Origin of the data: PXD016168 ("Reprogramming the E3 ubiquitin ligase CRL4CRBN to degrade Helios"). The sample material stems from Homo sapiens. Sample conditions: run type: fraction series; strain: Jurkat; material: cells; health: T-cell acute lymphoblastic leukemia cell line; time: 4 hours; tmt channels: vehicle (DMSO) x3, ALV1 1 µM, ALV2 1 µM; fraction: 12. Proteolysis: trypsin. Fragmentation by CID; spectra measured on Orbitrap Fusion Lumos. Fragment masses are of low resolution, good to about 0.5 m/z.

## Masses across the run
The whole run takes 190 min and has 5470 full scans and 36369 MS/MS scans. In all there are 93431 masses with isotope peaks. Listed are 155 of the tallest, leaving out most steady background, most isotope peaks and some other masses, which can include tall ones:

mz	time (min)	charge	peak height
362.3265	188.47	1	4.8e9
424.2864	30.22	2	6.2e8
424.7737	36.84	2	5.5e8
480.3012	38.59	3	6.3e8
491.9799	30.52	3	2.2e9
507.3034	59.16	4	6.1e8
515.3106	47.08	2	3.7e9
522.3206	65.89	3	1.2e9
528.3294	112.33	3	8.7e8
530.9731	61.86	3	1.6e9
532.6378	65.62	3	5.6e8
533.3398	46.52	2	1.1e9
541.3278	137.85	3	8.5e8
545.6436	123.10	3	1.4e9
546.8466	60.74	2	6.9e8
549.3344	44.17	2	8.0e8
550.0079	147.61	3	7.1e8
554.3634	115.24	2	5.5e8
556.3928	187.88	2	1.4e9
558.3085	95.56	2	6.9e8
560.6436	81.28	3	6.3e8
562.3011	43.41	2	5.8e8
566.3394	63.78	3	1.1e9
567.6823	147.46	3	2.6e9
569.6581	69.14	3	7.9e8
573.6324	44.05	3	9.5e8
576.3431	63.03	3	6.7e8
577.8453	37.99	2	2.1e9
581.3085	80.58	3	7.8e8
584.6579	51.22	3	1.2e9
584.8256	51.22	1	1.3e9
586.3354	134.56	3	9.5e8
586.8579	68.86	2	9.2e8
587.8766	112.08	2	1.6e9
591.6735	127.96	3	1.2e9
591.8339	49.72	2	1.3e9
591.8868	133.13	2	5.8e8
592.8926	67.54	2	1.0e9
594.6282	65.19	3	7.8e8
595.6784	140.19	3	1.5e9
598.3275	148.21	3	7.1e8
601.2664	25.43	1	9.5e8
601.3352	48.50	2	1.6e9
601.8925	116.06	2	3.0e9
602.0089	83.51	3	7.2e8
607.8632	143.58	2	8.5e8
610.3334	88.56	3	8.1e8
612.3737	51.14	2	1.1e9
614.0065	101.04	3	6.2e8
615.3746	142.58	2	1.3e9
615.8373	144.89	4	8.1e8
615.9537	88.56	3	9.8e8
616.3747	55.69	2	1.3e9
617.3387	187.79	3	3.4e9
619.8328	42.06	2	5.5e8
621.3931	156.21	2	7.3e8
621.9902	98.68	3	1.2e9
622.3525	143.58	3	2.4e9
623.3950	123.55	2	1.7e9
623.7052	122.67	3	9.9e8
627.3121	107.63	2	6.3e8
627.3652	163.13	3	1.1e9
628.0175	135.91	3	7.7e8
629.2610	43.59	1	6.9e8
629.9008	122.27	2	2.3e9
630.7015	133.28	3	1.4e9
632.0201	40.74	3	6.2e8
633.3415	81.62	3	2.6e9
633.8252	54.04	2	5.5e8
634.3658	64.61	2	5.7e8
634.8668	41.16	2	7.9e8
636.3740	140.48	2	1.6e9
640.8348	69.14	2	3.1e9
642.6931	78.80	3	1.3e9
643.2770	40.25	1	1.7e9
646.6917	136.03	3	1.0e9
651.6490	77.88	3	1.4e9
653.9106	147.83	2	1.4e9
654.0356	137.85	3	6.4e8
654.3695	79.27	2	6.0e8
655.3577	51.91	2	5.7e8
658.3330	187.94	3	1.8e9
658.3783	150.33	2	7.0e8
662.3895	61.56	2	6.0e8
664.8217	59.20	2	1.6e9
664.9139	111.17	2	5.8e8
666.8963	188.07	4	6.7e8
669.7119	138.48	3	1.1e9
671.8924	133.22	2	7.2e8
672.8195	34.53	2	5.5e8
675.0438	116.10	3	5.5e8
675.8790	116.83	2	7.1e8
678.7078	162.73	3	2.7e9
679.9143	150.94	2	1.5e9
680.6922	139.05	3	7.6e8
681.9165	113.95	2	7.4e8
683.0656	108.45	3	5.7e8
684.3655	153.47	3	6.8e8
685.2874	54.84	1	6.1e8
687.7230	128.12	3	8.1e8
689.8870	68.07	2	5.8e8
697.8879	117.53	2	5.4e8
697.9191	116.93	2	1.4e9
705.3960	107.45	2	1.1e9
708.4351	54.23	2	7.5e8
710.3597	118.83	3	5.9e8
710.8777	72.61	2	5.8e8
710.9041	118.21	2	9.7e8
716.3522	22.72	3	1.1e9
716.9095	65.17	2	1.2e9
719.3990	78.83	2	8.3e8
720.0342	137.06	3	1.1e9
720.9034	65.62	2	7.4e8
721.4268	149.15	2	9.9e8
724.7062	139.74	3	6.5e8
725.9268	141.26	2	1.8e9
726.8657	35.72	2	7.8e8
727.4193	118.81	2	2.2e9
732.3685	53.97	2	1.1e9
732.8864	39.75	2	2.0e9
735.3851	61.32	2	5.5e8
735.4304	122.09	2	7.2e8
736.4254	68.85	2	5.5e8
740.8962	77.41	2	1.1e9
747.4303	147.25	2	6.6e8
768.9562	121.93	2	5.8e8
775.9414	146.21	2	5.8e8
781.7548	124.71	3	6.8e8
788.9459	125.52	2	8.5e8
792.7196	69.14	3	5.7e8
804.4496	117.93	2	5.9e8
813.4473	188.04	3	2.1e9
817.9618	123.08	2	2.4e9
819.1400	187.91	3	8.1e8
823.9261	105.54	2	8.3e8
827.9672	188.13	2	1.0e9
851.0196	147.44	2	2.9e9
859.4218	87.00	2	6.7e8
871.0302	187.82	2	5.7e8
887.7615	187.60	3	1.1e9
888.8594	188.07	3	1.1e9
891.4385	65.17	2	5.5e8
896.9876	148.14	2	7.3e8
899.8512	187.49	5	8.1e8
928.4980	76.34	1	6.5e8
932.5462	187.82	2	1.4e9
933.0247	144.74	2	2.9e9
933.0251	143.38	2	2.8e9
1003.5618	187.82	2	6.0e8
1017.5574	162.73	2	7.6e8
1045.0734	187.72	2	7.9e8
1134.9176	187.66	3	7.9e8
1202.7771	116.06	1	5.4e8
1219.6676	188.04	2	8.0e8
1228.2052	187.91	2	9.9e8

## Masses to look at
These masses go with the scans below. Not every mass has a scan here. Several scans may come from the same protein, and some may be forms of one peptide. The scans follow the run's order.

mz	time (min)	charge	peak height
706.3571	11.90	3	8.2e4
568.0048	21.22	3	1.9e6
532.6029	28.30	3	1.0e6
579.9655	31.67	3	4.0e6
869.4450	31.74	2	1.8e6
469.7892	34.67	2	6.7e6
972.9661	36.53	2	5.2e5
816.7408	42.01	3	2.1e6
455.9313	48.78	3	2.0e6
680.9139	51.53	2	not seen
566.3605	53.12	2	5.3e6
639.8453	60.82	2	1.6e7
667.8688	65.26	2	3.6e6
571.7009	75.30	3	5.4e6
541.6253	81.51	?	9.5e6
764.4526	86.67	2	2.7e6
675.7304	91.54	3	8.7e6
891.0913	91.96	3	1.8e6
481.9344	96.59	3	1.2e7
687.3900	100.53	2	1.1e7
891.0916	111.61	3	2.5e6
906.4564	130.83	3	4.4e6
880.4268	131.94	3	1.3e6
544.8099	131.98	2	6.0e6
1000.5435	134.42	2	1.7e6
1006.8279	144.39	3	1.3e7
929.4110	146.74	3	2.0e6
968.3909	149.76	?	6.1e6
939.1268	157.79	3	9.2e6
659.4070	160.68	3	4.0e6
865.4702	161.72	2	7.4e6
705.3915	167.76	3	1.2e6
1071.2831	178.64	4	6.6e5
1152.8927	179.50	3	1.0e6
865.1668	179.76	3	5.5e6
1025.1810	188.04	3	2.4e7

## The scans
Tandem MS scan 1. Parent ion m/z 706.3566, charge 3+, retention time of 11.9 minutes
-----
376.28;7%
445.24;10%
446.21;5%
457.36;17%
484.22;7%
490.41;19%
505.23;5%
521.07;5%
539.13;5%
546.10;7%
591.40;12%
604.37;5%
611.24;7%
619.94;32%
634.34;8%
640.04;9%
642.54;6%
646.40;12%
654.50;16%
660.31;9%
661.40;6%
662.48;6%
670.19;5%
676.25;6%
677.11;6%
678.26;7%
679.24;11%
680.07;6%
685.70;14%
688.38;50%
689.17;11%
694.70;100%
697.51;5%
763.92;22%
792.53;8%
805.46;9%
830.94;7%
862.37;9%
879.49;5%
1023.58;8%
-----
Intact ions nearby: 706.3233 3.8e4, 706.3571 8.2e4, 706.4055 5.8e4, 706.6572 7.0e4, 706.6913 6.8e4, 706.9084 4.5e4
Explained peaks:
376.28 → y(1)
490.41 → y(2)
505.23 → b(2)
591.40 → y(3)
619.94 → b(9)^2+
640.04 → y(10)-H2O^2+
654.50 → b(10)-H2O^2+
792.53 → y(5)
805.46 → b(13)-H2O^2+
879.49 → y(6)
1023.58 → b(7)
Peptide call: [TMT6plex]-M[Oxidation]QSTQTTNTSNSTNK[TMT6plex]
Estimated probability: 0.99
Source protein: Terminal nucleotidyltransferase 4B (TENT4B, Q8NDF8)

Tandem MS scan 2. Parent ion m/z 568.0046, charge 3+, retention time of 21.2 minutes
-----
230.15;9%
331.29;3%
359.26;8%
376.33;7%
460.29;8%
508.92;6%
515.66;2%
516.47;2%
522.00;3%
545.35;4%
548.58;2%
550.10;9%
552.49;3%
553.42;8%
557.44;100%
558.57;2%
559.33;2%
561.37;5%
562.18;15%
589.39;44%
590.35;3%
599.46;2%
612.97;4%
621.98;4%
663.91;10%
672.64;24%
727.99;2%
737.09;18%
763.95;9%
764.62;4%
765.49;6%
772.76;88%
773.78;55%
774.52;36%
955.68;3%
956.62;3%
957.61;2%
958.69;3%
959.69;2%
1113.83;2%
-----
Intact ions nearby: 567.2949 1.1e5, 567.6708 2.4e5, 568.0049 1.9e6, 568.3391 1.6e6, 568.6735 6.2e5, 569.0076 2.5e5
Explained peaks:
331.29 → a(1)
359.26 → b(1)
376.33 → y(1)
460.29 → b(2)
508.92 → y(5)^2+
545.35 → y(3)-NH3
557.44 → y(6)^2+
561.37 → a(3)
589.39 → b(3)
599.46 → b(7)^2+
612.97 → y(7)-H2O^2+
621.98 → y(7)^2+
672.64 → y(8)^2+
765.49 → b(5)-H2O
1113.83 → y(6)
Peptide call: [TMT6plex]-ETEPPK[TMT6plex]GEK[TMT6plex]
Estimated probability: 0.99
Source protein: AF4/FMR2 family member 4 (AFF4, Q9UHB7)

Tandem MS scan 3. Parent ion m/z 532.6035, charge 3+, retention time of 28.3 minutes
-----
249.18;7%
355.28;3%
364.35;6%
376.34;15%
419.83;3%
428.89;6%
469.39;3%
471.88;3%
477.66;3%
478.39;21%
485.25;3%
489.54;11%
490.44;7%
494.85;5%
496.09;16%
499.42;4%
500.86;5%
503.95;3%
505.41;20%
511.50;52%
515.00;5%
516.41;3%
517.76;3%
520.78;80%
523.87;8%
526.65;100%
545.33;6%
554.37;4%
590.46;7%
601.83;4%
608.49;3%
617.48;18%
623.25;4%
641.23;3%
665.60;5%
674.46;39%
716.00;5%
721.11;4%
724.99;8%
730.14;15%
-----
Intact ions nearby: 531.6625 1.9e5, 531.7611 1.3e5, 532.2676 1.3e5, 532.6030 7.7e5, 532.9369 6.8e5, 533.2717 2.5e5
Explained peaks:
249.18 → b(2)
376.34 → y(1)
428.89 → y(5)^2+
478.39 → y(6)^2+
489.54 → y(2)
503.95 → b(8)^2+
526.65 → precursor-H2O^3+
554.37 → b(9)^2+
590.46 → y(3)
617.48 → y(8)^2+
623.25 → b(5)-H2O
641.23 → b(5)
674.46 → y(9)^2+
724.99 → y(10)^2+
Peptide call: M[Oxidation]TNYDVEHTIK[TMT6plex]
Estimated probability: 0.99
Source protein: Annexin A6 (ANXA6, P08133)

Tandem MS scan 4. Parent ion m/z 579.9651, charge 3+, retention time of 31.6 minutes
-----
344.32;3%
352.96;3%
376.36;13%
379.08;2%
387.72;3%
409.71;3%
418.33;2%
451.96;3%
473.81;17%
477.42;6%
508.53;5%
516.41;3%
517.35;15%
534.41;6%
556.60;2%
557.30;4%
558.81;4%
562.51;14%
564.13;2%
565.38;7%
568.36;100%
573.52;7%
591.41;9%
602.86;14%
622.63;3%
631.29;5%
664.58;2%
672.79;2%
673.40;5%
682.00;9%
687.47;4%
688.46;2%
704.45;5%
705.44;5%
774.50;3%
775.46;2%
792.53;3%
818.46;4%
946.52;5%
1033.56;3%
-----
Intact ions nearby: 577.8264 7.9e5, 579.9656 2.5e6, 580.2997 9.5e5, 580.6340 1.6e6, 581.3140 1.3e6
Explained peaks:
376.36 → y(1)
473.81 → b(6)^2+
477.42 → y(2)
516.41 → y(3)-H2O
517.35 → b(7)^2+ or y(3)-NH3
534.41 → y(3)
557.30 → b(3)
565.38 → b(8)-H2O^2+
591.41 → y(4)
602.86 → b(9)^2+
682.00 → b(11)^2+
687.47 → y(5)-H2O
704.45 → b(4)
774.50 → y(6)-H2O
792.53 → y(6)
818.46 → b(5)
946.52 → b(6)
1033.56 → b(7)
Peptide call: [TMT6plex]-DPDFNQSNGGTK[TMT6plex]
Estimated probability: 0.99
Source protein: Ubiquitin carboxyl-terminal hydrolase 48 (USP48, Q86UV5)

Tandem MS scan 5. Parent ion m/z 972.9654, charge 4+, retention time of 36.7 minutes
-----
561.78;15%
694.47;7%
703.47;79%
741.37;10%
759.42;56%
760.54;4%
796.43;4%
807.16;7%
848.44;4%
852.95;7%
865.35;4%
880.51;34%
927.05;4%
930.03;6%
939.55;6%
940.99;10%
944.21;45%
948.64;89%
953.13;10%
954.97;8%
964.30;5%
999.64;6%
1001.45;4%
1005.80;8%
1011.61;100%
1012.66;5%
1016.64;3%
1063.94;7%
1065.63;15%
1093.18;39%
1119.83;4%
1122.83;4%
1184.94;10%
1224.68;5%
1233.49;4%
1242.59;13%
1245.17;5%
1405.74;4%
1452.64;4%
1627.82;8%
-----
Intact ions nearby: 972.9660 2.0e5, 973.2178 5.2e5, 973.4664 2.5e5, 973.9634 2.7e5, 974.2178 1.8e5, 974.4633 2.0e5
Explained peaks:
561.78 → y(9)^2+
703.47 → y(12)^2+
759.42 → b(7)-H3PO4
760.54 → b(7)-H3PO4 iso1
796.43 → y(14)^2+
807.16 → y(23)^3+
865.35 → y(25)^3+
880.51 → y(16)^2+
930.03 → y(17)^2+
940.99 → y(28)-H2O^3+
948.64 → precursor-H3PO4^4+
1005.80 → y(30)-H2O^3+
1011.61 → y(30)^3+
1016.64 → b(21)-H3PO4^2+
1065.63 → b(21)^2+
1093.18 → y(21)^2+
1122.83 → y(9)
1184.94 → b(24)^2+
1242.59 → b(25)^2+ or b(26)-H3PO4^2+
1405.74 → y(12)
1452.64 → b(14)-H2O
Peptide call: [TMT6plex]-AGSSASS[Phospho]PPSASSSPHPSAAVPAADPADSASGSSNK[TMT6plex]R
Estimated probability: 0.30
Runners-up: [TMT6plex]-AGSSASSPPSASSS[Phospho]PHPSAAVPAADPADSASGSSNK[TMT6plex]R (prob. 0.15); [TMT6plex]-AGSSAS[Phospho]SPPSASSSPHPSAAVPAADPADSASGSSNK[TMT6plex]R (prob. 0.10); [TMT6plex]-AGSS[Phospho]ASSPPSASSSPHPSAAVPAADPADSASGSSNK[TMT6plex]R (prob. 0.10); another sequence or form (prob. 0.35)
Source protein: Terminal nucleotidyltransferase 4B (TENT4B, Q8NDF8), if the peptide is right

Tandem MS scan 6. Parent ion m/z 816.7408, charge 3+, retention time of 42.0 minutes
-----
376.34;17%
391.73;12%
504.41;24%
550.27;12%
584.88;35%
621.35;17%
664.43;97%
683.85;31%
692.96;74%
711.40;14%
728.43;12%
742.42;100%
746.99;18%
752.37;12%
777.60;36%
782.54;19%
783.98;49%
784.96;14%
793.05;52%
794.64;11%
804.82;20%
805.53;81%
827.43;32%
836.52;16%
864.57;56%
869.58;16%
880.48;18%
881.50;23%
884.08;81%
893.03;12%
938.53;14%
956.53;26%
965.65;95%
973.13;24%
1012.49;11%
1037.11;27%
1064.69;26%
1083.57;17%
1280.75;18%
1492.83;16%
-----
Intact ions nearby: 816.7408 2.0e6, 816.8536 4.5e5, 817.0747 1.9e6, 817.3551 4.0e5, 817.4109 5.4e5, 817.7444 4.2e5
Explained peaks:
376.34 → y(1)
391.73 → b(6)^2+
504.41 → y(2)
584.88 → b(10)^2+
664.43 → y(3)
683.85 → b(12)-H2O^2+
692.96 → b(12)^2+
711.40 → b(5)
742.42 → b(13)^2+
746.99 → y(11)^2+
777.60 → y(4)
782.54 → b(6)
783.98 → b(14)-H2O^2+
793.05 → b(14)^2+
827.43 → b(15)-H2O^2+
836.52 → b(15)^2+
864.57 → y(5)
869.58 → b(7) or y(14)^2+
884.08 → b(16)-H2O^2+
893.03 → b(16)^2+
956.53 → b(8)
965.65 → y(6)
973.13 → b(17)^2+
1037.11 → b(18)^2+
1064.69 → y(7)
1280.75 → y(9)
1492.83 → y(11)
Peptide call: [TMT6plex]-SEAGHASSPDSEVTSLC[Carbamidomethyl]QK[TMT6plex]
Estimated probability: 0.99
Source protein: Zinc finger CCHC domain-containing protein 8 (ZCCHC8, Q6NZY4)

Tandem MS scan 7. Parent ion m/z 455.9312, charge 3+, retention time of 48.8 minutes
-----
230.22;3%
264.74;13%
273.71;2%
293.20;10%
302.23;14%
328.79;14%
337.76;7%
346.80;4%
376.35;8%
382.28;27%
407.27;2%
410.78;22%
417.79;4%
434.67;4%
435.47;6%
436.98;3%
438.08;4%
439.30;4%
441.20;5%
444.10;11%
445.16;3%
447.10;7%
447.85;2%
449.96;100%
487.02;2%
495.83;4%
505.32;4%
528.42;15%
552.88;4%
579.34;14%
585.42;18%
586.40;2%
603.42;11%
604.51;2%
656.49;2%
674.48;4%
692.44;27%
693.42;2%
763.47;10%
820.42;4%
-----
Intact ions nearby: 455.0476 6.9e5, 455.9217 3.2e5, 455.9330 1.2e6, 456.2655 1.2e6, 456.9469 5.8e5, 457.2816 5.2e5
Explained peaks: -
Peptide call: no reliable match

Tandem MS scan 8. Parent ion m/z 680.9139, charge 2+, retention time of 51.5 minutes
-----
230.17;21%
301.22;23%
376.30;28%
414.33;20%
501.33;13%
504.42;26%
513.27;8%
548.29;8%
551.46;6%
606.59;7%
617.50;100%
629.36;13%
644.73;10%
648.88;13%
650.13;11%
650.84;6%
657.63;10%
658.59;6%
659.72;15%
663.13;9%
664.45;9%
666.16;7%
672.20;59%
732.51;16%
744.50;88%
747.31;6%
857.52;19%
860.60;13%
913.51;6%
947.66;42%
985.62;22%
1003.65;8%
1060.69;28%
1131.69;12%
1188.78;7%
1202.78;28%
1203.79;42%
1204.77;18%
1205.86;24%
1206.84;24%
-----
Explained peaks:
301.22 → b(1)
376.30 → y(1)
414.33 → b(2)
501.33 → b(3)
504.42 → y(2)
617.50 → y(3)
629.36 → b(4)
672.20 → precursor-H2O^2+
732.51 → y(4)
744.50 → b(5)
857.52 → b(6)
860.60 → y(5)
947.66 → y(6)
985.62 → b(7)
1060.69 → y(7)
Peptide call: [TMT6plex]-ALSQDIQK[TMT6plex]
Estimated probability: 0.99
Source protein: Caprin-1 (CAPRIN1, Q14444)

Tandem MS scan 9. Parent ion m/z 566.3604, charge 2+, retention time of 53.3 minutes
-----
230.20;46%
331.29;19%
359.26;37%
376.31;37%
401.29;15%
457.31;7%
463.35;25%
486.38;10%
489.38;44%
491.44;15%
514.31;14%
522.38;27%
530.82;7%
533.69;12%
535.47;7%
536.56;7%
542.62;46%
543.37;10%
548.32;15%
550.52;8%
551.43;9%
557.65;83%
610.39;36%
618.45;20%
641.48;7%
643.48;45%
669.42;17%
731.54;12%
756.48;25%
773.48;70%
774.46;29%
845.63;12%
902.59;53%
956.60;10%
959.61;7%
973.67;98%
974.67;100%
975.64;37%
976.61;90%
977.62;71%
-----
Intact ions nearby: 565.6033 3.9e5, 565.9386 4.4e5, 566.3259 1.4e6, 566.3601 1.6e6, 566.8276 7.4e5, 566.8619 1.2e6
Explained peaks:
359.26 → y(1)-NH3
376.31 → y(1)
457.31 → b(3)
486.38 → a(4)
489.38 → y(2)
514.31 → b(4)
557.65 → precursor-H2O^2+
618.45 → y(3)
643.48 → b(5)
756.48 → b(6)
845.63 → y(6)
Peptide call: [TMT6plex]-GGLGELK[TMT6plex]
Estimated probability: 0.98
Source protein: Hepatocyte nuclear factor 3-beta (FOXA2, Q9Y261)

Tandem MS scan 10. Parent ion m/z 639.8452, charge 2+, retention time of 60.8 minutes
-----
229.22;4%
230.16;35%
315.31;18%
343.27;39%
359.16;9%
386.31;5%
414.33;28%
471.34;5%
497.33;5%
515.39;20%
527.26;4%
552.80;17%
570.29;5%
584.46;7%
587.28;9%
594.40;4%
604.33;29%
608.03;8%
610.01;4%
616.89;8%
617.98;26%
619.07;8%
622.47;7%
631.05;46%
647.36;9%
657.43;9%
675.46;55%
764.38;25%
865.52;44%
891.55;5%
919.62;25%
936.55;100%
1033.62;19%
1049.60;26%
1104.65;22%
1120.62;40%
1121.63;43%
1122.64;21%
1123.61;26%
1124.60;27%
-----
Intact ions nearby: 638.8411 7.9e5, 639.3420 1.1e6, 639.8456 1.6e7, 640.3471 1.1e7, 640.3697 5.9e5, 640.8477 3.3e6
Explained peaks:
229.22 → y(2)-NH3
315.31 → a(1)
343.27 → b(1)
386.31 → a(2)
414.33 → b(2)
497.33 → b(3)-H2O
515.39 → b(3)
587.28 → y(5)-NH3
604.33 → y(5)
631.05 → precursor-H2O^2+
657.43 → b(4)-H2O
675.46 → b(4)
764.38 → y(6)
865.52 → y(7)
891.55 → a(6)
919.62 → b(6)
936.55 → y(8)
1033.62 → b(7)
1104.65 → b(8)
Peptide call: [TMT6plex]-LATC[Carbamidomethyl]PFNAR
Estimated probability: 0.99
Source protein: Gametocyte-specific factor 1 (GTSF1, Q8WW33)

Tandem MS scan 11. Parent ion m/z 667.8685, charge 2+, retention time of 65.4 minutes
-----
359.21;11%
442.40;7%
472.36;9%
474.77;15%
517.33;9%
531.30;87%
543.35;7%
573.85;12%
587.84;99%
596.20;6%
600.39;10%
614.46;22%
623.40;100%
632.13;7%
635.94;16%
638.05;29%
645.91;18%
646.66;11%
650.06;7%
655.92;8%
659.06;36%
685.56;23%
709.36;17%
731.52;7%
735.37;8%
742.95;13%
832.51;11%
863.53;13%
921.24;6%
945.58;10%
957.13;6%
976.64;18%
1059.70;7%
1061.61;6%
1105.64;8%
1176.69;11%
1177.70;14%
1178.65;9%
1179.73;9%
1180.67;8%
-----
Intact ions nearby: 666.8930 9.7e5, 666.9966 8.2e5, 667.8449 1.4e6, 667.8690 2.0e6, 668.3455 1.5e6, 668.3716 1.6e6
Explained peaks:
359.21 → b(1)
472.36 → b(2)
600.39 → b(3)
659.06 → precursor-H2O^2+
731.52 → b(4)
735.37 → y(6)
832.51 → b(5)
863.53 → y(7)
945.58 → b(6)
976.64 → y(8)
1059.70 → b(7)
Peptide call: [TMT6plex]-ELQMTLNTR
Estimated probability: 0.90
Source protein: Nesprin-2 (SYNE2, Q8WXH0)

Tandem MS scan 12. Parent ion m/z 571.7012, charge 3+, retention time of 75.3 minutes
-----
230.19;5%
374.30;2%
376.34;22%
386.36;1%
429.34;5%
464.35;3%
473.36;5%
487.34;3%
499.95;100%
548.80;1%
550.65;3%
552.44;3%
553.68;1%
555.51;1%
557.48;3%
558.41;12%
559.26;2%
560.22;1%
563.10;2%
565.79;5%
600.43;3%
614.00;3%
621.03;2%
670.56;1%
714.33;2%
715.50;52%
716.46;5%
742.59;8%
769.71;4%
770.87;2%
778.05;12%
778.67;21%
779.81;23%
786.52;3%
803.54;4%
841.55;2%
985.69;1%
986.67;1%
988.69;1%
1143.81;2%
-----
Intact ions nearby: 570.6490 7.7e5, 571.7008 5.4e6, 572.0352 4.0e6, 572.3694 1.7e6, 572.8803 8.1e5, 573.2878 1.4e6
Explained peaks:
374.30 → b(2)
376.34 → y(1)
464.35 → y(4)^2+
473.36 → y(2)
487.34 → b(3)
499.95 → y(5)^2+
552.44 → y(3)-H2O
557.48 → y(6)^2+
565.79 → precursor-H2O^3+
600.43 → b(4)
614.00 → y(7)^2+
714.33 → y(9)^2+
715.50 → b(5)
716.46 → b(5) iso1
786.52 → b(6)
1143.81 → b(7)
Peptide call: [TMT6plex]-GSILDAK[TMT6plex]PPK[TMT6plex]
Estimated probability: 0.99
Source protein: HMG box transcription factor BBX (BBX, Q8WY36)

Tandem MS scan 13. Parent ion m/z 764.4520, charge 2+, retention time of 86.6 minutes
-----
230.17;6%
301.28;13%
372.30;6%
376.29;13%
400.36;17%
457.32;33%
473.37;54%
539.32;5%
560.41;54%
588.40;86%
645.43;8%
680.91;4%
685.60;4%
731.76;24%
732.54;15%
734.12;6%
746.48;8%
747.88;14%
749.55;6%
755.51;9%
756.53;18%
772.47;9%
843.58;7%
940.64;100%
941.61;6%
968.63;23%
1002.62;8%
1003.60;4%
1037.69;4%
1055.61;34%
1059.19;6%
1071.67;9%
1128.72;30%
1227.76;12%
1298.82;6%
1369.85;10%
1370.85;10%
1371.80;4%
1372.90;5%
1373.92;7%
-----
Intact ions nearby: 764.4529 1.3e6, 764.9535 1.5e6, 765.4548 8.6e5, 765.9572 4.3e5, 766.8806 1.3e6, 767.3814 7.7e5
Explained peaks:
301.28 → b(1)
372.30 → a(2)
376.29 → y(1)
400.36 → b(2)
457.32 → b(3)
473.37 → y(2)
560.41 → y(3)
588.40 → b(4)
685.60 → b(5)
755.51 → precursor-H2O^2+
756.53 → y(5)
772.47 → b(6)
843.58 → y(6)
940.64 → y(7)
941.61 → y(7) iso1
968.63 → b(8)
1037.69 → b(9)-H2O
1055.61 → b(9)
1071.67 → y(8)
1128.72 → y(9)
1227.76 → y(10)
Peptide call: [TMT6plex]-AVGMPSPVSPK[TMT6plex]
Estimated probability: 0.99
Source protein: AF4/FMR2 family member 4 (AFF4, Q9UHB7)

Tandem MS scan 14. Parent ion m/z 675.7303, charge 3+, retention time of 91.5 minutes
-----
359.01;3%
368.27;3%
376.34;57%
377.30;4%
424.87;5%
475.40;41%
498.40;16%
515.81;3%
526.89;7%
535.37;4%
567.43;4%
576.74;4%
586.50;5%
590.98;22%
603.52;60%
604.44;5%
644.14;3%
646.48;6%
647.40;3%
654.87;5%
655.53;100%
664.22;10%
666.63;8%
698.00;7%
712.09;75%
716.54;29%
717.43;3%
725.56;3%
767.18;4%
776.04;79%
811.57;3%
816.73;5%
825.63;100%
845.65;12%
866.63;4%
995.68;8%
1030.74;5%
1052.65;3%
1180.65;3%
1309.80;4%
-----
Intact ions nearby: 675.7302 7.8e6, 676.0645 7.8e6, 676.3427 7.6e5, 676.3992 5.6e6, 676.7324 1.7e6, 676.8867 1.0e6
Explained peaks:
359.01 → y(4)^2+
376.34 → y(1)
475.40 → y(2)
498.40 → b(7)^2+
515.81 → y(7)^2+
526.89 → b(8)^2+
567.43 → b(3)
586.50 → y(3)-NH3
590.98 → b(9)^2+
603.52 → y(3)
604.44 → y(3) iso1
646.48 → b(10)-H2O^2+
655.53 → b(10)^2+
666.63 → b(4)
712.09 → b(11)^2+
716.54 → y(4)
717.43 → y(4) iso1
725.56 → a(5)
767.18 → b(12)-H2O^2+
776.04 → b(12)^2+
816.73 → b(13)-H2O^2+
825.63 → b(13)^2+
845.65 → y(5)
866.63 → b(6)
995.68 → b(7)
1030.74 → y(7)
1052.65 → b(8)
1180.65 → b(9)
1309.80 → b(10)
Peptide call: [TMT6plex]-SHIVSLEGQEIQVK[TMT6plex]
Estimated probability: 0.99
Source protein: Zinc finger CCHC domain-containing protein 8 (ZCCHC8, Q6NZY4)

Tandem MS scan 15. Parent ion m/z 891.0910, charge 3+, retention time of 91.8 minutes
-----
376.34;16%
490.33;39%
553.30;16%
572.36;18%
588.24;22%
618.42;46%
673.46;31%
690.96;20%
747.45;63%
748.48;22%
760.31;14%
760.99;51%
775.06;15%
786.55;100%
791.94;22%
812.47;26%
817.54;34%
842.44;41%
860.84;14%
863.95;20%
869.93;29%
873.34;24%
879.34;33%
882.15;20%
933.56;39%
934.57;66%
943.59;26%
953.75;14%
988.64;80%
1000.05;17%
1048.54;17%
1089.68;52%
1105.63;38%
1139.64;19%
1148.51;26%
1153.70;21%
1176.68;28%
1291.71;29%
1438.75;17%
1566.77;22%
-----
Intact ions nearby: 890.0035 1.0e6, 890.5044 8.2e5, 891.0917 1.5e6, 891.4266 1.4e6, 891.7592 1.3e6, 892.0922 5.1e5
Explained peaks:
376.34 → y(1)
490.33 → y(2)
553.30 → y(8)^2+
572.36 → b(3)
618.42 → y(3)
673.46 → b(4)
690.96 → y(10)^2+
747.45 → y(4)
775.06 → b(11)-H2O^2+
786.55 → b(5)
791.94 → y(12)^2+
812.47 → b(12)^2+
842.44 → y(13)^2+
869.93 → b(13)^2+
933.56 → y(6)
934.57 → y(14)-H2O^2+
943.59 → y(14)^2+
988.64 → b(6)
1000.05 → y(15)^2+
1048.54 → y(7)
1089.68 → b(7)
1105.63 → y(8)
1139.64 → b(18)-H2O^2+
1148.51 → b(18)^2+
1176.68 → b(8)
1291.71 → b(9)
1438.75 → b(10)
1566.77 → b(11)
Peptide call: [TMT6plex]-DNLTLW[Oxidation]TSDM[Oxidation]QGDGEEQNK[TMT6plex]
Estimated probability: 0.90
Source protein: 14-3-3 protein epsilon (YWHAE, P62258)

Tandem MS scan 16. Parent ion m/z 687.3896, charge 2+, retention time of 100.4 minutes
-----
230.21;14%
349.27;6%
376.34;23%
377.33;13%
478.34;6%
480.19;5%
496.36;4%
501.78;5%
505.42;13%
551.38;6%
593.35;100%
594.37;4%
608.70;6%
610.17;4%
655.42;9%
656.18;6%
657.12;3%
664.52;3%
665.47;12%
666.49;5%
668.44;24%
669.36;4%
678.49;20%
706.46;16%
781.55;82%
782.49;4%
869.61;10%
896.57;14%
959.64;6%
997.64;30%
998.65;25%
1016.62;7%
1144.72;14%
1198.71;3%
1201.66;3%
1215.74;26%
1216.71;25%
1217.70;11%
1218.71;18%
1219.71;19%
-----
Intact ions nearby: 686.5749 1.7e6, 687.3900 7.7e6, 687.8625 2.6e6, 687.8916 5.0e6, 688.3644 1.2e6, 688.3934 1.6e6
Explained peaks:
349.27 → a(1)
376.34 → y(1)
377.33 → b(1)
478.34 → b(2)
505.42 → y(2)
593.35 → b(3)
594.37 → b(3) iso1
668.44 → y(3)
669.36 → y(3) iso1
706.46 → b(4)
781.55 → y(4)
782.49 → y(4) iso1
869.61 → b(5)
896.57 → y(5)
997.64 → y(6)
Peptide call: [TMT6plex]-FTDIYEK[TMT6plex]
Estimated probability: 0.99
Source protein: Meiosis regulator and mRNA stability factor 1 (MARF1, Q9Y4F3)

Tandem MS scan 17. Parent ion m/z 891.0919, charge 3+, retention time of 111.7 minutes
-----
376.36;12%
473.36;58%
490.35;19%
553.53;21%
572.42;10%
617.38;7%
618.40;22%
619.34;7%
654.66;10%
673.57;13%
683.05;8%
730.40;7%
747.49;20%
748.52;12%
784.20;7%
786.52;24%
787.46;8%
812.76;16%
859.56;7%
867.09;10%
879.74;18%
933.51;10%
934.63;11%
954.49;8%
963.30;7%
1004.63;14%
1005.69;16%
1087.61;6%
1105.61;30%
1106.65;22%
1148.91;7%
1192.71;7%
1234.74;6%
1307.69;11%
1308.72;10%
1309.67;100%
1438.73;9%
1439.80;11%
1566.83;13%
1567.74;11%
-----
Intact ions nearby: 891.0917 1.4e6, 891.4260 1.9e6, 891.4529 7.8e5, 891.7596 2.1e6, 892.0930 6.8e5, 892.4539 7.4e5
Same precursor as scan 15, but 20 min later. A modification may sit on another residue here, which would move the fragments between the two sites. Shared peaks include that scan's b(10), b(12)^2+, b(18)^2+, y(1), y(2), y(3), y(4) and y(6).
Explained peaks:
376.36 → y(1)
473.36 → y(2)-NH3
490.35 → y(2)
553.53 → y(8)^2+ or b(7)^2+
572.42 → b(3)
617.38 → y(9)^2+
618.40 → y(3)
619.34 → y(3) iso1
654.66 → b(9)^2+
673.57 → b(4)
683.05 → y(10)^2+
730.40 → y(4)-NH3
747.49 → y(4)
748.52 → y(4) iso1
786.52 → b(5)
787.46 → b(5) iso1
812.76 → b(12)^2+
859.56 → y(5)-NH3
933.51 → y(6)
934.63 → y(14)-H2O^2+
963.30 → b(15)^2+
1004.63 → b(6)
1105.61 → y(8) or b(7)
1148.91 → b(18)^2+
1192.71 → b(8)
1307.69 → b(9)
1308.72 → b(9) iso1
1438.73 → b(10)
1566.83 → b(11) or y(12)
Peptide call: [TMT6plex]-DNLTLW[Dioxidation]TSDMQGDGEEQNK[TMT6plex]
Estimated probability: 0.85
Runners-up: another sequence or form (prob. 0.15)
Source protein: 14-3-3 protein epsilon (YWHAE, P62258)

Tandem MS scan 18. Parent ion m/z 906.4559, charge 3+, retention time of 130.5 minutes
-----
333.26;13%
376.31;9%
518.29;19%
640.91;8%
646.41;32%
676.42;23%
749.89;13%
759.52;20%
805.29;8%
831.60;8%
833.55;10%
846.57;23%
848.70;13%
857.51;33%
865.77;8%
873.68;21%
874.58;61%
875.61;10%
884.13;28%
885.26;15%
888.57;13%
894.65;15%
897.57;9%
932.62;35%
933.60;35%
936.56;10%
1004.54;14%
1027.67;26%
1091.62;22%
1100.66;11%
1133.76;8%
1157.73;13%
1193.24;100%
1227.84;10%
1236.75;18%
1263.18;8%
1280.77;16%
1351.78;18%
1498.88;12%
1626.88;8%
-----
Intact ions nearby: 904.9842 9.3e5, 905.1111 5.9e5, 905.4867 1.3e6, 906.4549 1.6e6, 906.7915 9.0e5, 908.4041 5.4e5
Explained peaks:
333.26 → y(3)
518.29 → y(5)
640.91 → b(10)^2+
646.41 → y(6)
676.42 → b(11)^2+
749.89 → b(12)^2+
759.52 → y(7)
833.55 → b(5)
846.57 → y(8)
848.70 → b(14)-H2O^2+
857.51 → b(14)^2+
884.13 → b(15)-H2O^2+
932.62 → b(6)
933.60 → y(9)
936.56 → b(16)^2+
1004.54 → y(10)
1027.67 → b(18)-H2O^2+
1091.62 → y(11)
1100.66 → b(19)^2+
1133.76 → b(9)
1157.73 → b(20)^2+
1193.24 → b(21)^2+
1227.84 → b(22)-H2O^2+
1236.75 → b(22)^2+
1263.18 → b(23)-H2O^2+
1280.77 → b(10)
1351.78 → b(11)
1498.88 → b(12)
1626.88 → b(13)
Peptide call: [TMT6plex]-TITC[Carbamidomethyl]QVGSGFAFQSASSLQNASAR
Estimated probability: 0.99
Source protein: Meiosis regulator and mRNA stability factor 1 (MARF1, Q9Y4F3)

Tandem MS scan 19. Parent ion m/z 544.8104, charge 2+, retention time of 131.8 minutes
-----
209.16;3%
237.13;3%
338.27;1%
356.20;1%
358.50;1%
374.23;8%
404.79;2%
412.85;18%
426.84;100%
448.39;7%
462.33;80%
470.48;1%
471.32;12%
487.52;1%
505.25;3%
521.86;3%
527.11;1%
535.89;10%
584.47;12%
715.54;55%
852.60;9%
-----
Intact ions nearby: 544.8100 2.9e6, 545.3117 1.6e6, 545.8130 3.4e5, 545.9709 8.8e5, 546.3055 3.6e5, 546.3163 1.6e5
Explained peaks:
237.13 → y(2)
356.20 → y(3)-H2O
374.23 → y(3)
426.84 → b(5)^2+
462.33 → b(6)^2+
471.32 → b(2)
505.25 → y(4)
535.89 → precursor-H2O^2+
584.47 → b(3)
715.54 → b(4)
852.60 → b(5)
Peptide call: [TMT6plex]-IQIMHAF
Estimated probability: 0.99
Source protein: Ubiquitin carboxyl-terminal hydrolase 48 (USP48, Q86UV5)

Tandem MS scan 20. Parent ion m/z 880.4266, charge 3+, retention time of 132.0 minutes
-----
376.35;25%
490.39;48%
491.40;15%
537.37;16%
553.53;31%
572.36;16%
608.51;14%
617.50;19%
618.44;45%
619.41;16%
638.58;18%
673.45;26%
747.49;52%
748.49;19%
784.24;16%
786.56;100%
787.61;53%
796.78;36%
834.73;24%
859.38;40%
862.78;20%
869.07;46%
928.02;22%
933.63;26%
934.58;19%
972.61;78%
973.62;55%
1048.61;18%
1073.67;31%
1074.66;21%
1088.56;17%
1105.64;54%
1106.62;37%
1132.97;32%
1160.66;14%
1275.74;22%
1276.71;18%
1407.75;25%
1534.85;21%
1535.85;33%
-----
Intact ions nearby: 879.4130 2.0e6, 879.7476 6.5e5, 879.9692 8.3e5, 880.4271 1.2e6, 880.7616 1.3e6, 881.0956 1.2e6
Against scan 15, this peptide measures about 31.99 Da lighter. Shared peaks include that scan's y(1), y(2), y(3), y(4), y(6), y(7), y(8) and y(8)^2+. Shifted by that mass, divided by the ion's charge: that scan's b(11) to 1534.85, b(12)^2+ to 796.78, b(18)^2+ to 1132.97.
Explained peaks:
376.35 → y(1)
490.39 → y(2)
491.40 → y(2) iso1
537.37 → b(7)^2+
553.53 → y(8)^2+
572.36 → b(3)
608.51 → y(9)-H2O^2+
617.50 → y(9)^2+
618.44 → y(3)
619.41 → y(3) iso1
638.58 → b(9)^2+
673.45 → b(4)
747.49 → y(4)
748.49 → y(4) iso1
784.24 → y(12)^2+
786.56 → b(5)
787.61 → b(5) iso1
796.78 → b(12)^2+
834.73 → y(13)^2+
933.63 → y(6)
934.58 → y(6) iso1
972.61 → b(6)
973.62 → b(6) iso1
1048.61 → y(7)
1073.67 → b(7)
1074.66 → b(7) iso1
1088.56 → y(8)-NH3
1105.64 → y(8)
1106.62 → y(8) iso1
1132.97 → b(18)^2+
1160.66 → b(8)
1275.74 → b(9)
1276.71 → b(9) iso1
1534.85 → b(11)
Peptide call: [TMT6plex]-DNLTLWTSDMQGDGEEQNK[TMT6plex]
Estimated probability: 0.99
Source protein: 14-3-3 protein epsilon (YWHAE, P62258)

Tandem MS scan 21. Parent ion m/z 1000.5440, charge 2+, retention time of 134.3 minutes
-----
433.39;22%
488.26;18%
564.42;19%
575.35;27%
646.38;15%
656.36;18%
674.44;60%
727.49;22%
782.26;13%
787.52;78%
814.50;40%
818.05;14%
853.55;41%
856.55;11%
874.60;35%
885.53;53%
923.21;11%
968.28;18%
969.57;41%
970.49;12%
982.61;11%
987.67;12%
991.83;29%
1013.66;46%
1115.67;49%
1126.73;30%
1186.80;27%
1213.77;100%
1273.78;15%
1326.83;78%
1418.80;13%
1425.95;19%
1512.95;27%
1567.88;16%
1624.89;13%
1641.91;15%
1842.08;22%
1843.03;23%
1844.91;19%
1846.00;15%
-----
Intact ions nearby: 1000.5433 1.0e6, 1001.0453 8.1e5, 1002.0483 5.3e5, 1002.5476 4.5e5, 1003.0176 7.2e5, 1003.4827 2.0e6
Explained peaks:
433.39 → y(2)
488.26 → b(2)
564.42 → y(3)
575.35 → b(3)
646.38 → a(4)
656.36 → b(4)-H2O
674.44 → b(4)
727.49 → y(4)
787.52 → b(5)
814.50 → y(5)
856.55 → b(6)-H2O
874.60 → b(6)
885.53 → y(6)
969.57 → b(7)-H2O
970.49 → b(7)-H2O iso1
987.67 → b(7)
991.83 → precursor-H2O^2+
1013.66 → y(7)
1115.67 → b(8)
1126.73 → y(8)
1186.80 → b(9)
1213.77 → y(9)
1273.78 → b(10)
1326.83 → y(10)
1418.80 → b(11)-H2O
1425.95 → y(11)
1512.95 → y(12)
1567.88 → b(12)
1624.89 → b(13)
1641.91 → y(13)
Peptide call: [TMT6plex]-EESVISLQASYMGK[TMT6plex]
Estimated probability: 0.99
Source protein: Nesprin-2 (SYNE2, Q8WXH0)

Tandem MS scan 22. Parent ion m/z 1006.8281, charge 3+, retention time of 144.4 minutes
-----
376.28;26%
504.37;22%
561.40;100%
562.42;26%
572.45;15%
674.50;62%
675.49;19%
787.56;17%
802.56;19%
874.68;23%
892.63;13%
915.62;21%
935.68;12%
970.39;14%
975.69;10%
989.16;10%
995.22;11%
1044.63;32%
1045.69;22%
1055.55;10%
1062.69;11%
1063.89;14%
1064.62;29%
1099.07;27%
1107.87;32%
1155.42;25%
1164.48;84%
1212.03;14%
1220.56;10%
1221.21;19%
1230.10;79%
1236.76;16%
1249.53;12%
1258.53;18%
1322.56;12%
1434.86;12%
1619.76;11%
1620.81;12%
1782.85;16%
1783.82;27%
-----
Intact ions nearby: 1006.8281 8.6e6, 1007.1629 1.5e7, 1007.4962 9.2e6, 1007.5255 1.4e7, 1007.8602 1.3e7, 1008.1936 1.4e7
Explained peaks:
376.28 → y(1)
504.37 → y(2)
561.40 → y(3)
562.42 → y(3) iso1
572.45 → b(4)
674.50 → y(4)
675.49 → y(4) iso1
787.56 → y(5)
802.56 → b(6)
874.68 → y(6)
915.62 → b(7)
935.68 → b(15)^2+
975.69 → y(7)
1044.63 → b(8)
1062.69 → y(8)
1107.87 → b(19)-H2O^2+
1220.56 → b(21)-H2O^2+
1236.76 → y(10)
1258.53 → b(22)^2+
1322.56 → b(23)^2+
1619.76 → b(13)
1620.81 → b(13) iso1
1782.85 → b(14)
Peptide call: [TMT6plex]-SIAATELEDDDDDYSSSTSLLGQK[TMT6plex]
Estimated probability: 0.99
Source protein: Splicing factor 3B subunit 1 (SF3B1, O75533)

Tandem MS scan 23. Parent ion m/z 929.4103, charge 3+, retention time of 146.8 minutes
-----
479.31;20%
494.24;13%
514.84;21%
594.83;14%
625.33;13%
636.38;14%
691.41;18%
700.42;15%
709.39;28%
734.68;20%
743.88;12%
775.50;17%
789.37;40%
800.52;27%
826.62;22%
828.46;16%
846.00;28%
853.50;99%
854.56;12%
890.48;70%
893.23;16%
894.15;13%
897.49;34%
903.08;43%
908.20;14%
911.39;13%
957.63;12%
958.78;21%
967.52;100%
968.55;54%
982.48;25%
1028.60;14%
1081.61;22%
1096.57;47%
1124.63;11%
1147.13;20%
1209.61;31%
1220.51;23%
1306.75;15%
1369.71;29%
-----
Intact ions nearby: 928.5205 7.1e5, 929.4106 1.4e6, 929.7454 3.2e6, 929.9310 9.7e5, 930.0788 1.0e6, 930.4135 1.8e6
Explained peaks:
479.31 → b(5)^2+
494.24 → y(4)
514.84 → b(6)^2+
594.83 → b(7)^2+
625.33 → y(5)
691.41 → b(3)
709.39 → b(9)^2+
789.37 → b(10)^2+
828.46 → b(4)
846.00 → b(11)^2+
853.50 → y(7)
854.56 → y(7) iso1
903.08 → b(12)^2+
957.63 → b(5)
967.52 → b(13)^2+
982.48 → y(8)
1028.60 → b(6)
1081.61 → b(15)^2+
1096.57 → y(9)
1147.13 → b(16)^2+
1209.61 → y(10)
1220.51 → b(17)^2+
1306.75 → b(19)^2+
1369.71 → y(11)
Peptide call: [TMT6plex]-QWFHEAC[Carbamidomethyl]TQC[Carbamidomethyl]LNEPMMFGDR
Estimated probability: 0.99
Source protein: PHD finger protein 19 (PHF19, Q5T6S3)

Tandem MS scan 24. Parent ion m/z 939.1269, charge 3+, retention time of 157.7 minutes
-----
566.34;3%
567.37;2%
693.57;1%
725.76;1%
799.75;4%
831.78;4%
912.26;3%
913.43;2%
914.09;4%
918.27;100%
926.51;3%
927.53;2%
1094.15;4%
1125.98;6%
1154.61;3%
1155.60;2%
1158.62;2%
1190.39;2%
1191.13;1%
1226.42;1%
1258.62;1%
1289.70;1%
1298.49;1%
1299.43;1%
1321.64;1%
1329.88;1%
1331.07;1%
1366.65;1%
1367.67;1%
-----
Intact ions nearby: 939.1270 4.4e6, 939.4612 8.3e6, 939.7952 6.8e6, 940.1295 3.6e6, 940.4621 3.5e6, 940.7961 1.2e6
Explained peaks:
566.34 → y(4)
567.37 → y(4) iso1
831.78 → b(14)^2+
926.51 → y(7)
927.53 → y(7) iso1
1125.98 → b(19)^2+
1154.61 → y(9)
1155.60 → y(9) iso1
1190.39 → b(20)^2+
1366.65 → y(11)
1367.67 → y(11) iso1
Peptide call: [TMT6plex]-AAGLATM[Oxidation]ISTMRPDIDNMDEYVR
Estimated probability: 0.35
Runners-up: [TMT6plex]-AAGLATMISTM[Oxidation]RPDIDNMDEYVR (prob. 0.25); another sequence or form (prob. 0.40)
Source protein: Splicing factor 3B subunit 1 (SF3B1, O75533), if the peptide is right

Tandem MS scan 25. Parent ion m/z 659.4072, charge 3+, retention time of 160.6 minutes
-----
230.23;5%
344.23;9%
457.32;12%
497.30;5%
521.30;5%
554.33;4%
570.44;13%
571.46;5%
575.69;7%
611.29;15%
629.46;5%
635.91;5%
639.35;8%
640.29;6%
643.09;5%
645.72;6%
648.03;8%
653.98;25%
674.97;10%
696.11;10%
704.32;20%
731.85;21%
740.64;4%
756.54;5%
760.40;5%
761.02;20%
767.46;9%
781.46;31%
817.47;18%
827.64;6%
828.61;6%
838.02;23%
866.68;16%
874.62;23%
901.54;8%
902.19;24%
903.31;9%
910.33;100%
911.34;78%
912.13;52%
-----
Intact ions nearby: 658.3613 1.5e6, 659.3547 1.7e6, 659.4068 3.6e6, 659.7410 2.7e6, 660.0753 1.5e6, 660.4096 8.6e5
Explained peaks:
344.23 → b(1)
457.32 → b(2)
497.30 → y(5)-H2O
570.44 → b(3)
571.46 → b(3) iso1
575.69 → y(8)^2+
611.29 → y(9)^2+ or y(6)-H2O
639.35 → b(4)-H2O
704.32 → y(11)^2+
731.85 → b(9)^2+
756.54 → b(5)
760.40 → y(12)^2+
781.46 → b(10)^2+
817.47 → y(13)^2+
827.64 → b(6)
828.61 → b(11)-H2O^2+
838.02 → b(11)^2+
901.54 → b(13)^2+
Peptide call: [TMT6plex]-NLLSVAYK[TMT6plex]NVIGAR
Estimated probability: 0.99
Source protein: 14-3-3 protein epsilon (YWHAE, P62258)

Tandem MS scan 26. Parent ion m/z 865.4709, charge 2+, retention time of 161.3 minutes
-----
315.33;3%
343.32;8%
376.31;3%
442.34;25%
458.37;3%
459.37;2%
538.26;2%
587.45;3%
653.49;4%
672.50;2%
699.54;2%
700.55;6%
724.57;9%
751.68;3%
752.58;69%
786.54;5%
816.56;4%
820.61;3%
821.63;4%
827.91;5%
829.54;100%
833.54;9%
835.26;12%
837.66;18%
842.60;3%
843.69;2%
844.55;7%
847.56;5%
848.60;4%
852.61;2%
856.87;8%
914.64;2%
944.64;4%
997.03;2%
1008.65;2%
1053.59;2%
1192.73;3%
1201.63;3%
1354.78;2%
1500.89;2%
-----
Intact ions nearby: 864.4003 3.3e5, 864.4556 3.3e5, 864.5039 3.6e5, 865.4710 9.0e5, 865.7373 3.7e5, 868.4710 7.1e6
Explained peaks: -
Peptide call: not identified

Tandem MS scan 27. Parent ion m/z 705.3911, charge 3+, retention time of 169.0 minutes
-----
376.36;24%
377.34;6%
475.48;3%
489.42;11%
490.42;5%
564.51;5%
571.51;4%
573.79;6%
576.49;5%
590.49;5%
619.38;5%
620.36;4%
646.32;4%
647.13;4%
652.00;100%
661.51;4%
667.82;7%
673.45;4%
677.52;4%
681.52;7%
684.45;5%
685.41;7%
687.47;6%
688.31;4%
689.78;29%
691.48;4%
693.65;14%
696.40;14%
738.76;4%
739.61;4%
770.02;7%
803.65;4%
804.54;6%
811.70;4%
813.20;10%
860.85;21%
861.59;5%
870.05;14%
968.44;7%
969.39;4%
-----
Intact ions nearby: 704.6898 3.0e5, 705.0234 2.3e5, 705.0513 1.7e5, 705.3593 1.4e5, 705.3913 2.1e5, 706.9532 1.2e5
Explained peaks: -
Peptide call: unknown

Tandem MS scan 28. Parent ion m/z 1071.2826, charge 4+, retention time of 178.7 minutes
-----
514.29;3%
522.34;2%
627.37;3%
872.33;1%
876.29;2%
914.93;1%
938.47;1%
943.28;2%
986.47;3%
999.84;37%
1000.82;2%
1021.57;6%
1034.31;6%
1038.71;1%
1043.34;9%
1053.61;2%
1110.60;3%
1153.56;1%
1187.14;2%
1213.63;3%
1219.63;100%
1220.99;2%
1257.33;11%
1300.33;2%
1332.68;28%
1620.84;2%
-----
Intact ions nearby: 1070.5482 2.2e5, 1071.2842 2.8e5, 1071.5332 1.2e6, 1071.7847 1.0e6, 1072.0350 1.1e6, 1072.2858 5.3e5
Explained peaks:
514.29 → b(5)
627.37 → b(6)
986.47 → y(22)^3+
1110.60 → y(25)^3+
1219.63 → y(28)^3+ or y(17)-H2O^2+
1257.33 → y(29)^3+
1300.33 → y(30)^3+
1332.68 → y(31)^3+
Peptide call: [Acetyl]-ASSPELPTEDEQGSWGIDDLHISLQAEQEDTQK[TMT6plex]K[TMT6plex]
Estimated probability: 0.90
Source protein: Nesprin-2 (SYNE2, Q8WXH0)

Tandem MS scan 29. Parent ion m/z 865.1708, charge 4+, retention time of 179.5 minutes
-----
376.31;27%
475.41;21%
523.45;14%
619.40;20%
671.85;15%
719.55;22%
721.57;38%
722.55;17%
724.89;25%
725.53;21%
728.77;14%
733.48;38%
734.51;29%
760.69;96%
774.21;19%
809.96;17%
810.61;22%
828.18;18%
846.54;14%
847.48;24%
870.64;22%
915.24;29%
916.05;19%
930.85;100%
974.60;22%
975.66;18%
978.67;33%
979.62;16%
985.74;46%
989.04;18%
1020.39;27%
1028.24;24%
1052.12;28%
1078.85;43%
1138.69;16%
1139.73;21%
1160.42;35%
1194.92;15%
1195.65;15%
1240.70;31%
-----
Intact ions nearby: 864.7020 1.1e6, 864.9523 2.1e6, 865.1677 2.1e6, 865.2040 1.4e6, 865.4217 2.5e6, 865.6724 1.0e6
Explained peaks:
376.31 → y(1)
475.41 → y(2)
523.45 → b(8)^2+
671.85 → b(11)^2+
728.77 → b(12)^2+
828.18 → b(14)^2+
978.67 → y(7)
979.62 → y(7) iso1
985.74 → b(17)^2+
1078.85 → b(18)^2+
1138.69 → y(8)
1160.42 → b(19)^2+
Peptide call: [TMT6plex]-SHGSTSQMPEALQASDLWYC[Carbamidomethyl]PDGSFVK[TMT6plex] with an M+1 precursor
Estimated probability: 0.80
Runners-up: another sequence or form (prob. 0.20)
Source protein: FK506-binding protein-like (FKBPL, Q9UIM3), if the peptide is right

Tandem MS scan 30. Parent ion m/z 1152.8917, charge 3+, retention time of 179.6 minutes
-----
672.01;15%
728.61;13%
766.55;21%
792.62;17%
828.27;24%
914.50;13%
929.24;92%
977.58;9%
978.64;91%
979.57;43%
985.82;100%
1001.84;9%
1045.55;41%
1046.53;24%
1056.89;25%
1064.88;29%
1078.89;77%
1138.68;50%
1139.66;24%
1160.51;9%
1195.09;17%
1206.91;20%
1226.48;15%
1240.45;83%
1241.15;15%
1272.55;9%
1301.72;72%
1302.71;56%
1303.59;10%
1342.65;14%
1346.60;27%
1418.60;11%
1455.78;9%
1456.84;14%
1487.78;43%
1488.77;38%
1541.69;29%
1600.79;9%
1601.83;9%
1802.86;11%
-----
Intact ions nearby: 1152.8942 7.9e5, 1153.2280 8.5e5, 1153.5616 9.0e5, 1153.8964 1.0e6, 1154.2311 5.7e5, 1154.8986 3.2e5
Explained peaks:
672.01 → b(11)^2+
728.61 → b(12)^2+
766.55 → y(5)
792.62 → b(13)^2+
828.27 → b(14)^2+
914.50 → b(7)
929.24 → b(16)^2+
978.64 → y(7)
979.57 → y(7) iso1
985.82 → b(17)^2+
1001.84 → y(15)^2+
1045.55 → b(8)
1046.53 → b(8) iso1
1078.89 → b(18)^2+
1138.68 → y(8)
1139.66 → y(8) iso1
1160.51 → b(19)^2+
1206.91 → y(19)^2+
1240.45 → b(20)^2+
1272.55 → y(20)^2+
1301.72 → y(9)
1302.71 → y(9) iso1
1342.65 → b(11)
1346.60 → b(22)^2+
1418.60 → b(24)^2+
1455.78 → b(12)
1487.78 → y(10)
1488.77 → y(10) iso1
1541.69 → b(26)^2+
1600.79 → y(11)
1601.83 → y(11) iso1
1802.86 → y(13)
Peptide call: [TMT6plex]-SHGSTSQMPEALQASDLWYC[Carbamidomethyl]PDGSFVK[TMT6plex]
Estimated probability: 0.99
Source protein: FK506-binding protein-like (FKBPL, Q9UIM3)

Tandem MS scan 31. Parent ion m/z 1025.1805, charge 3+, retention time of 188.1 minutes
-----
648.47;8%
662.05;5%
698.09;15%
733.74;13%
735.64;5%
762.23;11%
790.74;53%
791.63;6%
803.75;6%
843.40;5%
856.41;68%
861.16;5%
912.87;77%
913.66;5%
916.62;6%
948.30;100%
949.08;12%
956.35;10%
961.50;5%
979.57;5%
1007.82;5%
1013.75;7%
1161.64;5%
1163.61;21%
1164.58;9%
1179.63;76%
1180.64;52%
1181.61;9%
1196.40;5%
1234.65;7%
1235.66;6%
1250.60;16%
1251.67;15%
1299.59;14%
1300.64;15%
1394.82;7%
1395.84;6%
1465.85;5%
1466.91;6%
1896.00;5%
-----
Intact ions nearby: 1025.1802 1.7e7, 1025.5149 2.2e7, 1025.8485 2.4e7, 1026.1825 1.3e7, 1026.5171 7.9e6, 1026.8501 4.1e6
Explained peaks:
648.47 → b(9)^2+
698.09 → b(10)^2+
733.74 → b(11)^2+
762.23 → b(12)^2+
790.74 → b(13)^2+
856.41 → b(14)^2+
912.87 → b(15)^2+
948.30 → b(16)^2+
1161.64 → y(11)-H2O
1179.63 → y(11)
1180.64 → y(11) iso1
1196.40 → b(22)^2+
1250.60 → y(12)
1251.67 → y(12) iso1
1394.82 → b(10)
1395.84 → b(10) iso1
1465.85 → b(11)
Peptide call: [TMT6plex]-YAETLFDILVAGGMLAPGGTLADDM[Oxidation]MR
Estimated probability: 0.30
Runners-up: [TMT6plex]-YAETLFDILVAGGMLAPGGTLADDMM[Oxidation]R (prob. 0.25); another sequence or form (prob. 0.45)
Source protein: eIF5-mimic protein 2 (BZW1, Q7L1Q6), if the peptide is right

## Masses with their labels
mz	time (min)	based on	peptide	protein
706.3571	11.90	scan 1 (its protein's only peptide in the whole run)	[TMT6plex]-M[Oxidation]QSTQTTNTSNSTNK[TMT6plex]	TENT4B (rests on one peptide)
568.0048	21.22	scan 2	[TMT6plex]-ETEPPK[TMT6plex]GEK[TMT6plex]	AFF4
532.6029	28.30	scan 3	M[Oxidation]TNYDVEHTIK[TMT6plex]	ANXA6
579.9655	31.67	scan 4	[TMT6plex]-DPDFNQSNGGTK[TMT6plex]	USP48
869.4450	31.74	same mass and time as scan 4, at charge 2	[TMT6plex]-DPDFNQSNGGTK[TMT6plex]	USP48
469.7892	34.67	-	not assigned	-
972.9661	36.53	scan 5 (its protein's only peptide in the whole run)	[TMT6plex]-AGSSASS[Phospho]PPSASSSPHPSAAVPAADPADSASGSSNK[TMT6plex]R (only a guess)	TENT4B, if the peptide is right (rests on one peptide)
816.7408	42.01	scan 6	[TMT6plex]-SEAGHASSPDSEVTSLC[Carbamidomethyl]QK[TMT6plex]	ZCCHC8
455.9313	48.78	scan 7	not assigned	-
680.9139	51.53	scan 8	[TMT6plex]-ALSQDIQK[TMT6plex]	CAPRIN1
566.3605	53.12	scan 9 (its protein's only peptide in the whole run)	[TMT6plex]-GGLGELK[TMT6plex]	FOXA2 (rests on one peptide)
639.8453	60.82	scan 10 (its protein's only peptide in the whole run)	[TMT6plex]-LATC[Carbamidomethyl]PFNAR	GTSF1 (rests on one peptide)
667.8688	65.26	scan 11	[TMT6plex]-ELQMTLNTR	SYNE2
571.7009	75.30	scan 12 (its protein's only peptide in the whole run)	[TMT6plex]-GSILDAK[TMT6plex]PPK[TMT6plex]	BBX (rests on one peptide)
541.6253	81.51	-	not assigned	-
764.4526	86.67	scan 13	[TMT6plex]-AVGMPSPVSPK[TMT6plex]	AFF4
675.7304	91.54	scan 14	[TMT6plex]-SHIVSLEGQEIQVK[TMT6plex]	ZCCHC8
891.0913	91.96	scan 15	[TMT6plex]-DNLTLW[Oxidation]TSDM[Oxidation]QGDGEEQNK[TMT6plex]	YWHAE
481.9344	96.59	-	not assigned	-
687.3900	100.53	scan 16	[TMT6plex]-FTDIYEK[TMT6plex]	MARF1
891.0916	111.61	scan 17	[TMT6plex]-DNLTLW[Dioxidation]TSDMQGDGEEQNK[TMT6plex]	YWHAE
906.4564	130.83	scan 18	[TMT6plex]-TITC[Carbamidomethyl]QVGSGFAFQSASSLQNASAR	MARF1
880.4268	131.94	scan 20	[TMT6plex]-DNLTLWTSDMQGDGEEQNK[TMT6plex]	YWHAE
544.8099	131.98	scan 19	[TMT6plex]-IQIMHAF	USP48
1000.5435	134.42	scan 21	[TMT6plex]-EESVISLQASYMGK[TMT6plex]	SYNE2
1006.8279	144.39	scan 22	[TMT6plex]-SIAATELEDDDDDYSSSTSLLGQK[TMT6plex]	SF3B1
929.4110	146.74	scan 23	[TMT6plex]-QWFHEAC[Carbamidomethyl]TQC[Carbamidomethyl]LNEPMMFGDR	PHF19
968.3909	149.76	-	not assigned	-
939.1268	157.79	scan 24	[TMT6plex]-AAGLATM[Oxidation]ISTMRPDIDNMDEYVR (only a guess)	SF3B1, if the peptide is right
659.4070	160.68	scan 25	[TMT6plex]-NLLSVAYK[TMT6plex]NVIGAR	YWHAE
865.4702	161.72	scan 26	not assigned	-
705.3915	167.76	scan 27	not assigned	-
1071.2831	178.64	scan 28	[Acetyl]-ASSPELPTEDEQGSWGIDDLHISLQAEQEDTQK[TMT6plex]K[TMT6plex]	SYNE2
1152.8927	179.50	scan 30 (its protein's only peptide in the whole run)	[TMT6plex]-SHGSTSQMPEALQASDLWYC[Carbamidomethyl]PDGSFVK[TMT6plex]	FKBPL (rests on one peptide)
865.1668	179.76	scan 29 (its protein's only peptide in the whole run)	[TMT6plex]-SHGSTSQMPEALQASDLWYC[Carbamidomethyl]PDGSFVK[TMT6plex] with an M+1 precursor (uncertain)	FKBPL, if the peptide is right (rests on one peptide)
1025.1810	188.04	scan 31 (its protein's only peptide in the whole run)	[TMT6plex]-YAETLFDILVAGGMLAPGGTLADDM[Oxidation]MR (only a guess)	BZW1, if the peptide is right (rests on one peptide)

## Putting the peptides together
- Scans 2 and 13: 2 peptides of AF4/FMR2 family member 4 (AFF4, Q9UHB7). These scans cover residues 733-741 and 1050-1060 of its 1163 residues.
- Scans 4 and 19: 2 peptides of Ubiquitin carboxyl-terminal hydrolase 48 (USP48, Q86UV5). These scans cover residues 904-915 and 960-966 of its 1035 residues.
- Scans 6 and 14: 2 peptides of Zinc finger CCHC domain-containing protein 8 (ZCCHC8, Q6NZY4). These scans cover residues 208-221 and 591-609 of its 707 residues.
- Scans 11, 21 and 28: 3 peptides of Nesprin-2 (SYNE2, Q8WXH0). These scans cover residues 2-35, 1205-1213 and 1554-1567 of its 6885 residues.
- Scans 15, 17, 20 and 25: 2 peptides of 14-3-3 protein epsilon (YWHAE, P62258). These scans cover residues 43-56 and 226-244 of its 255 residues.
- Scans 16 and 18: 2 peptides of Meiosis regulator and mRNA stability factor 1 (MARF1, Q9Y4F3). These scans cover residues 143-166 and 900-906 of its 1742 residues.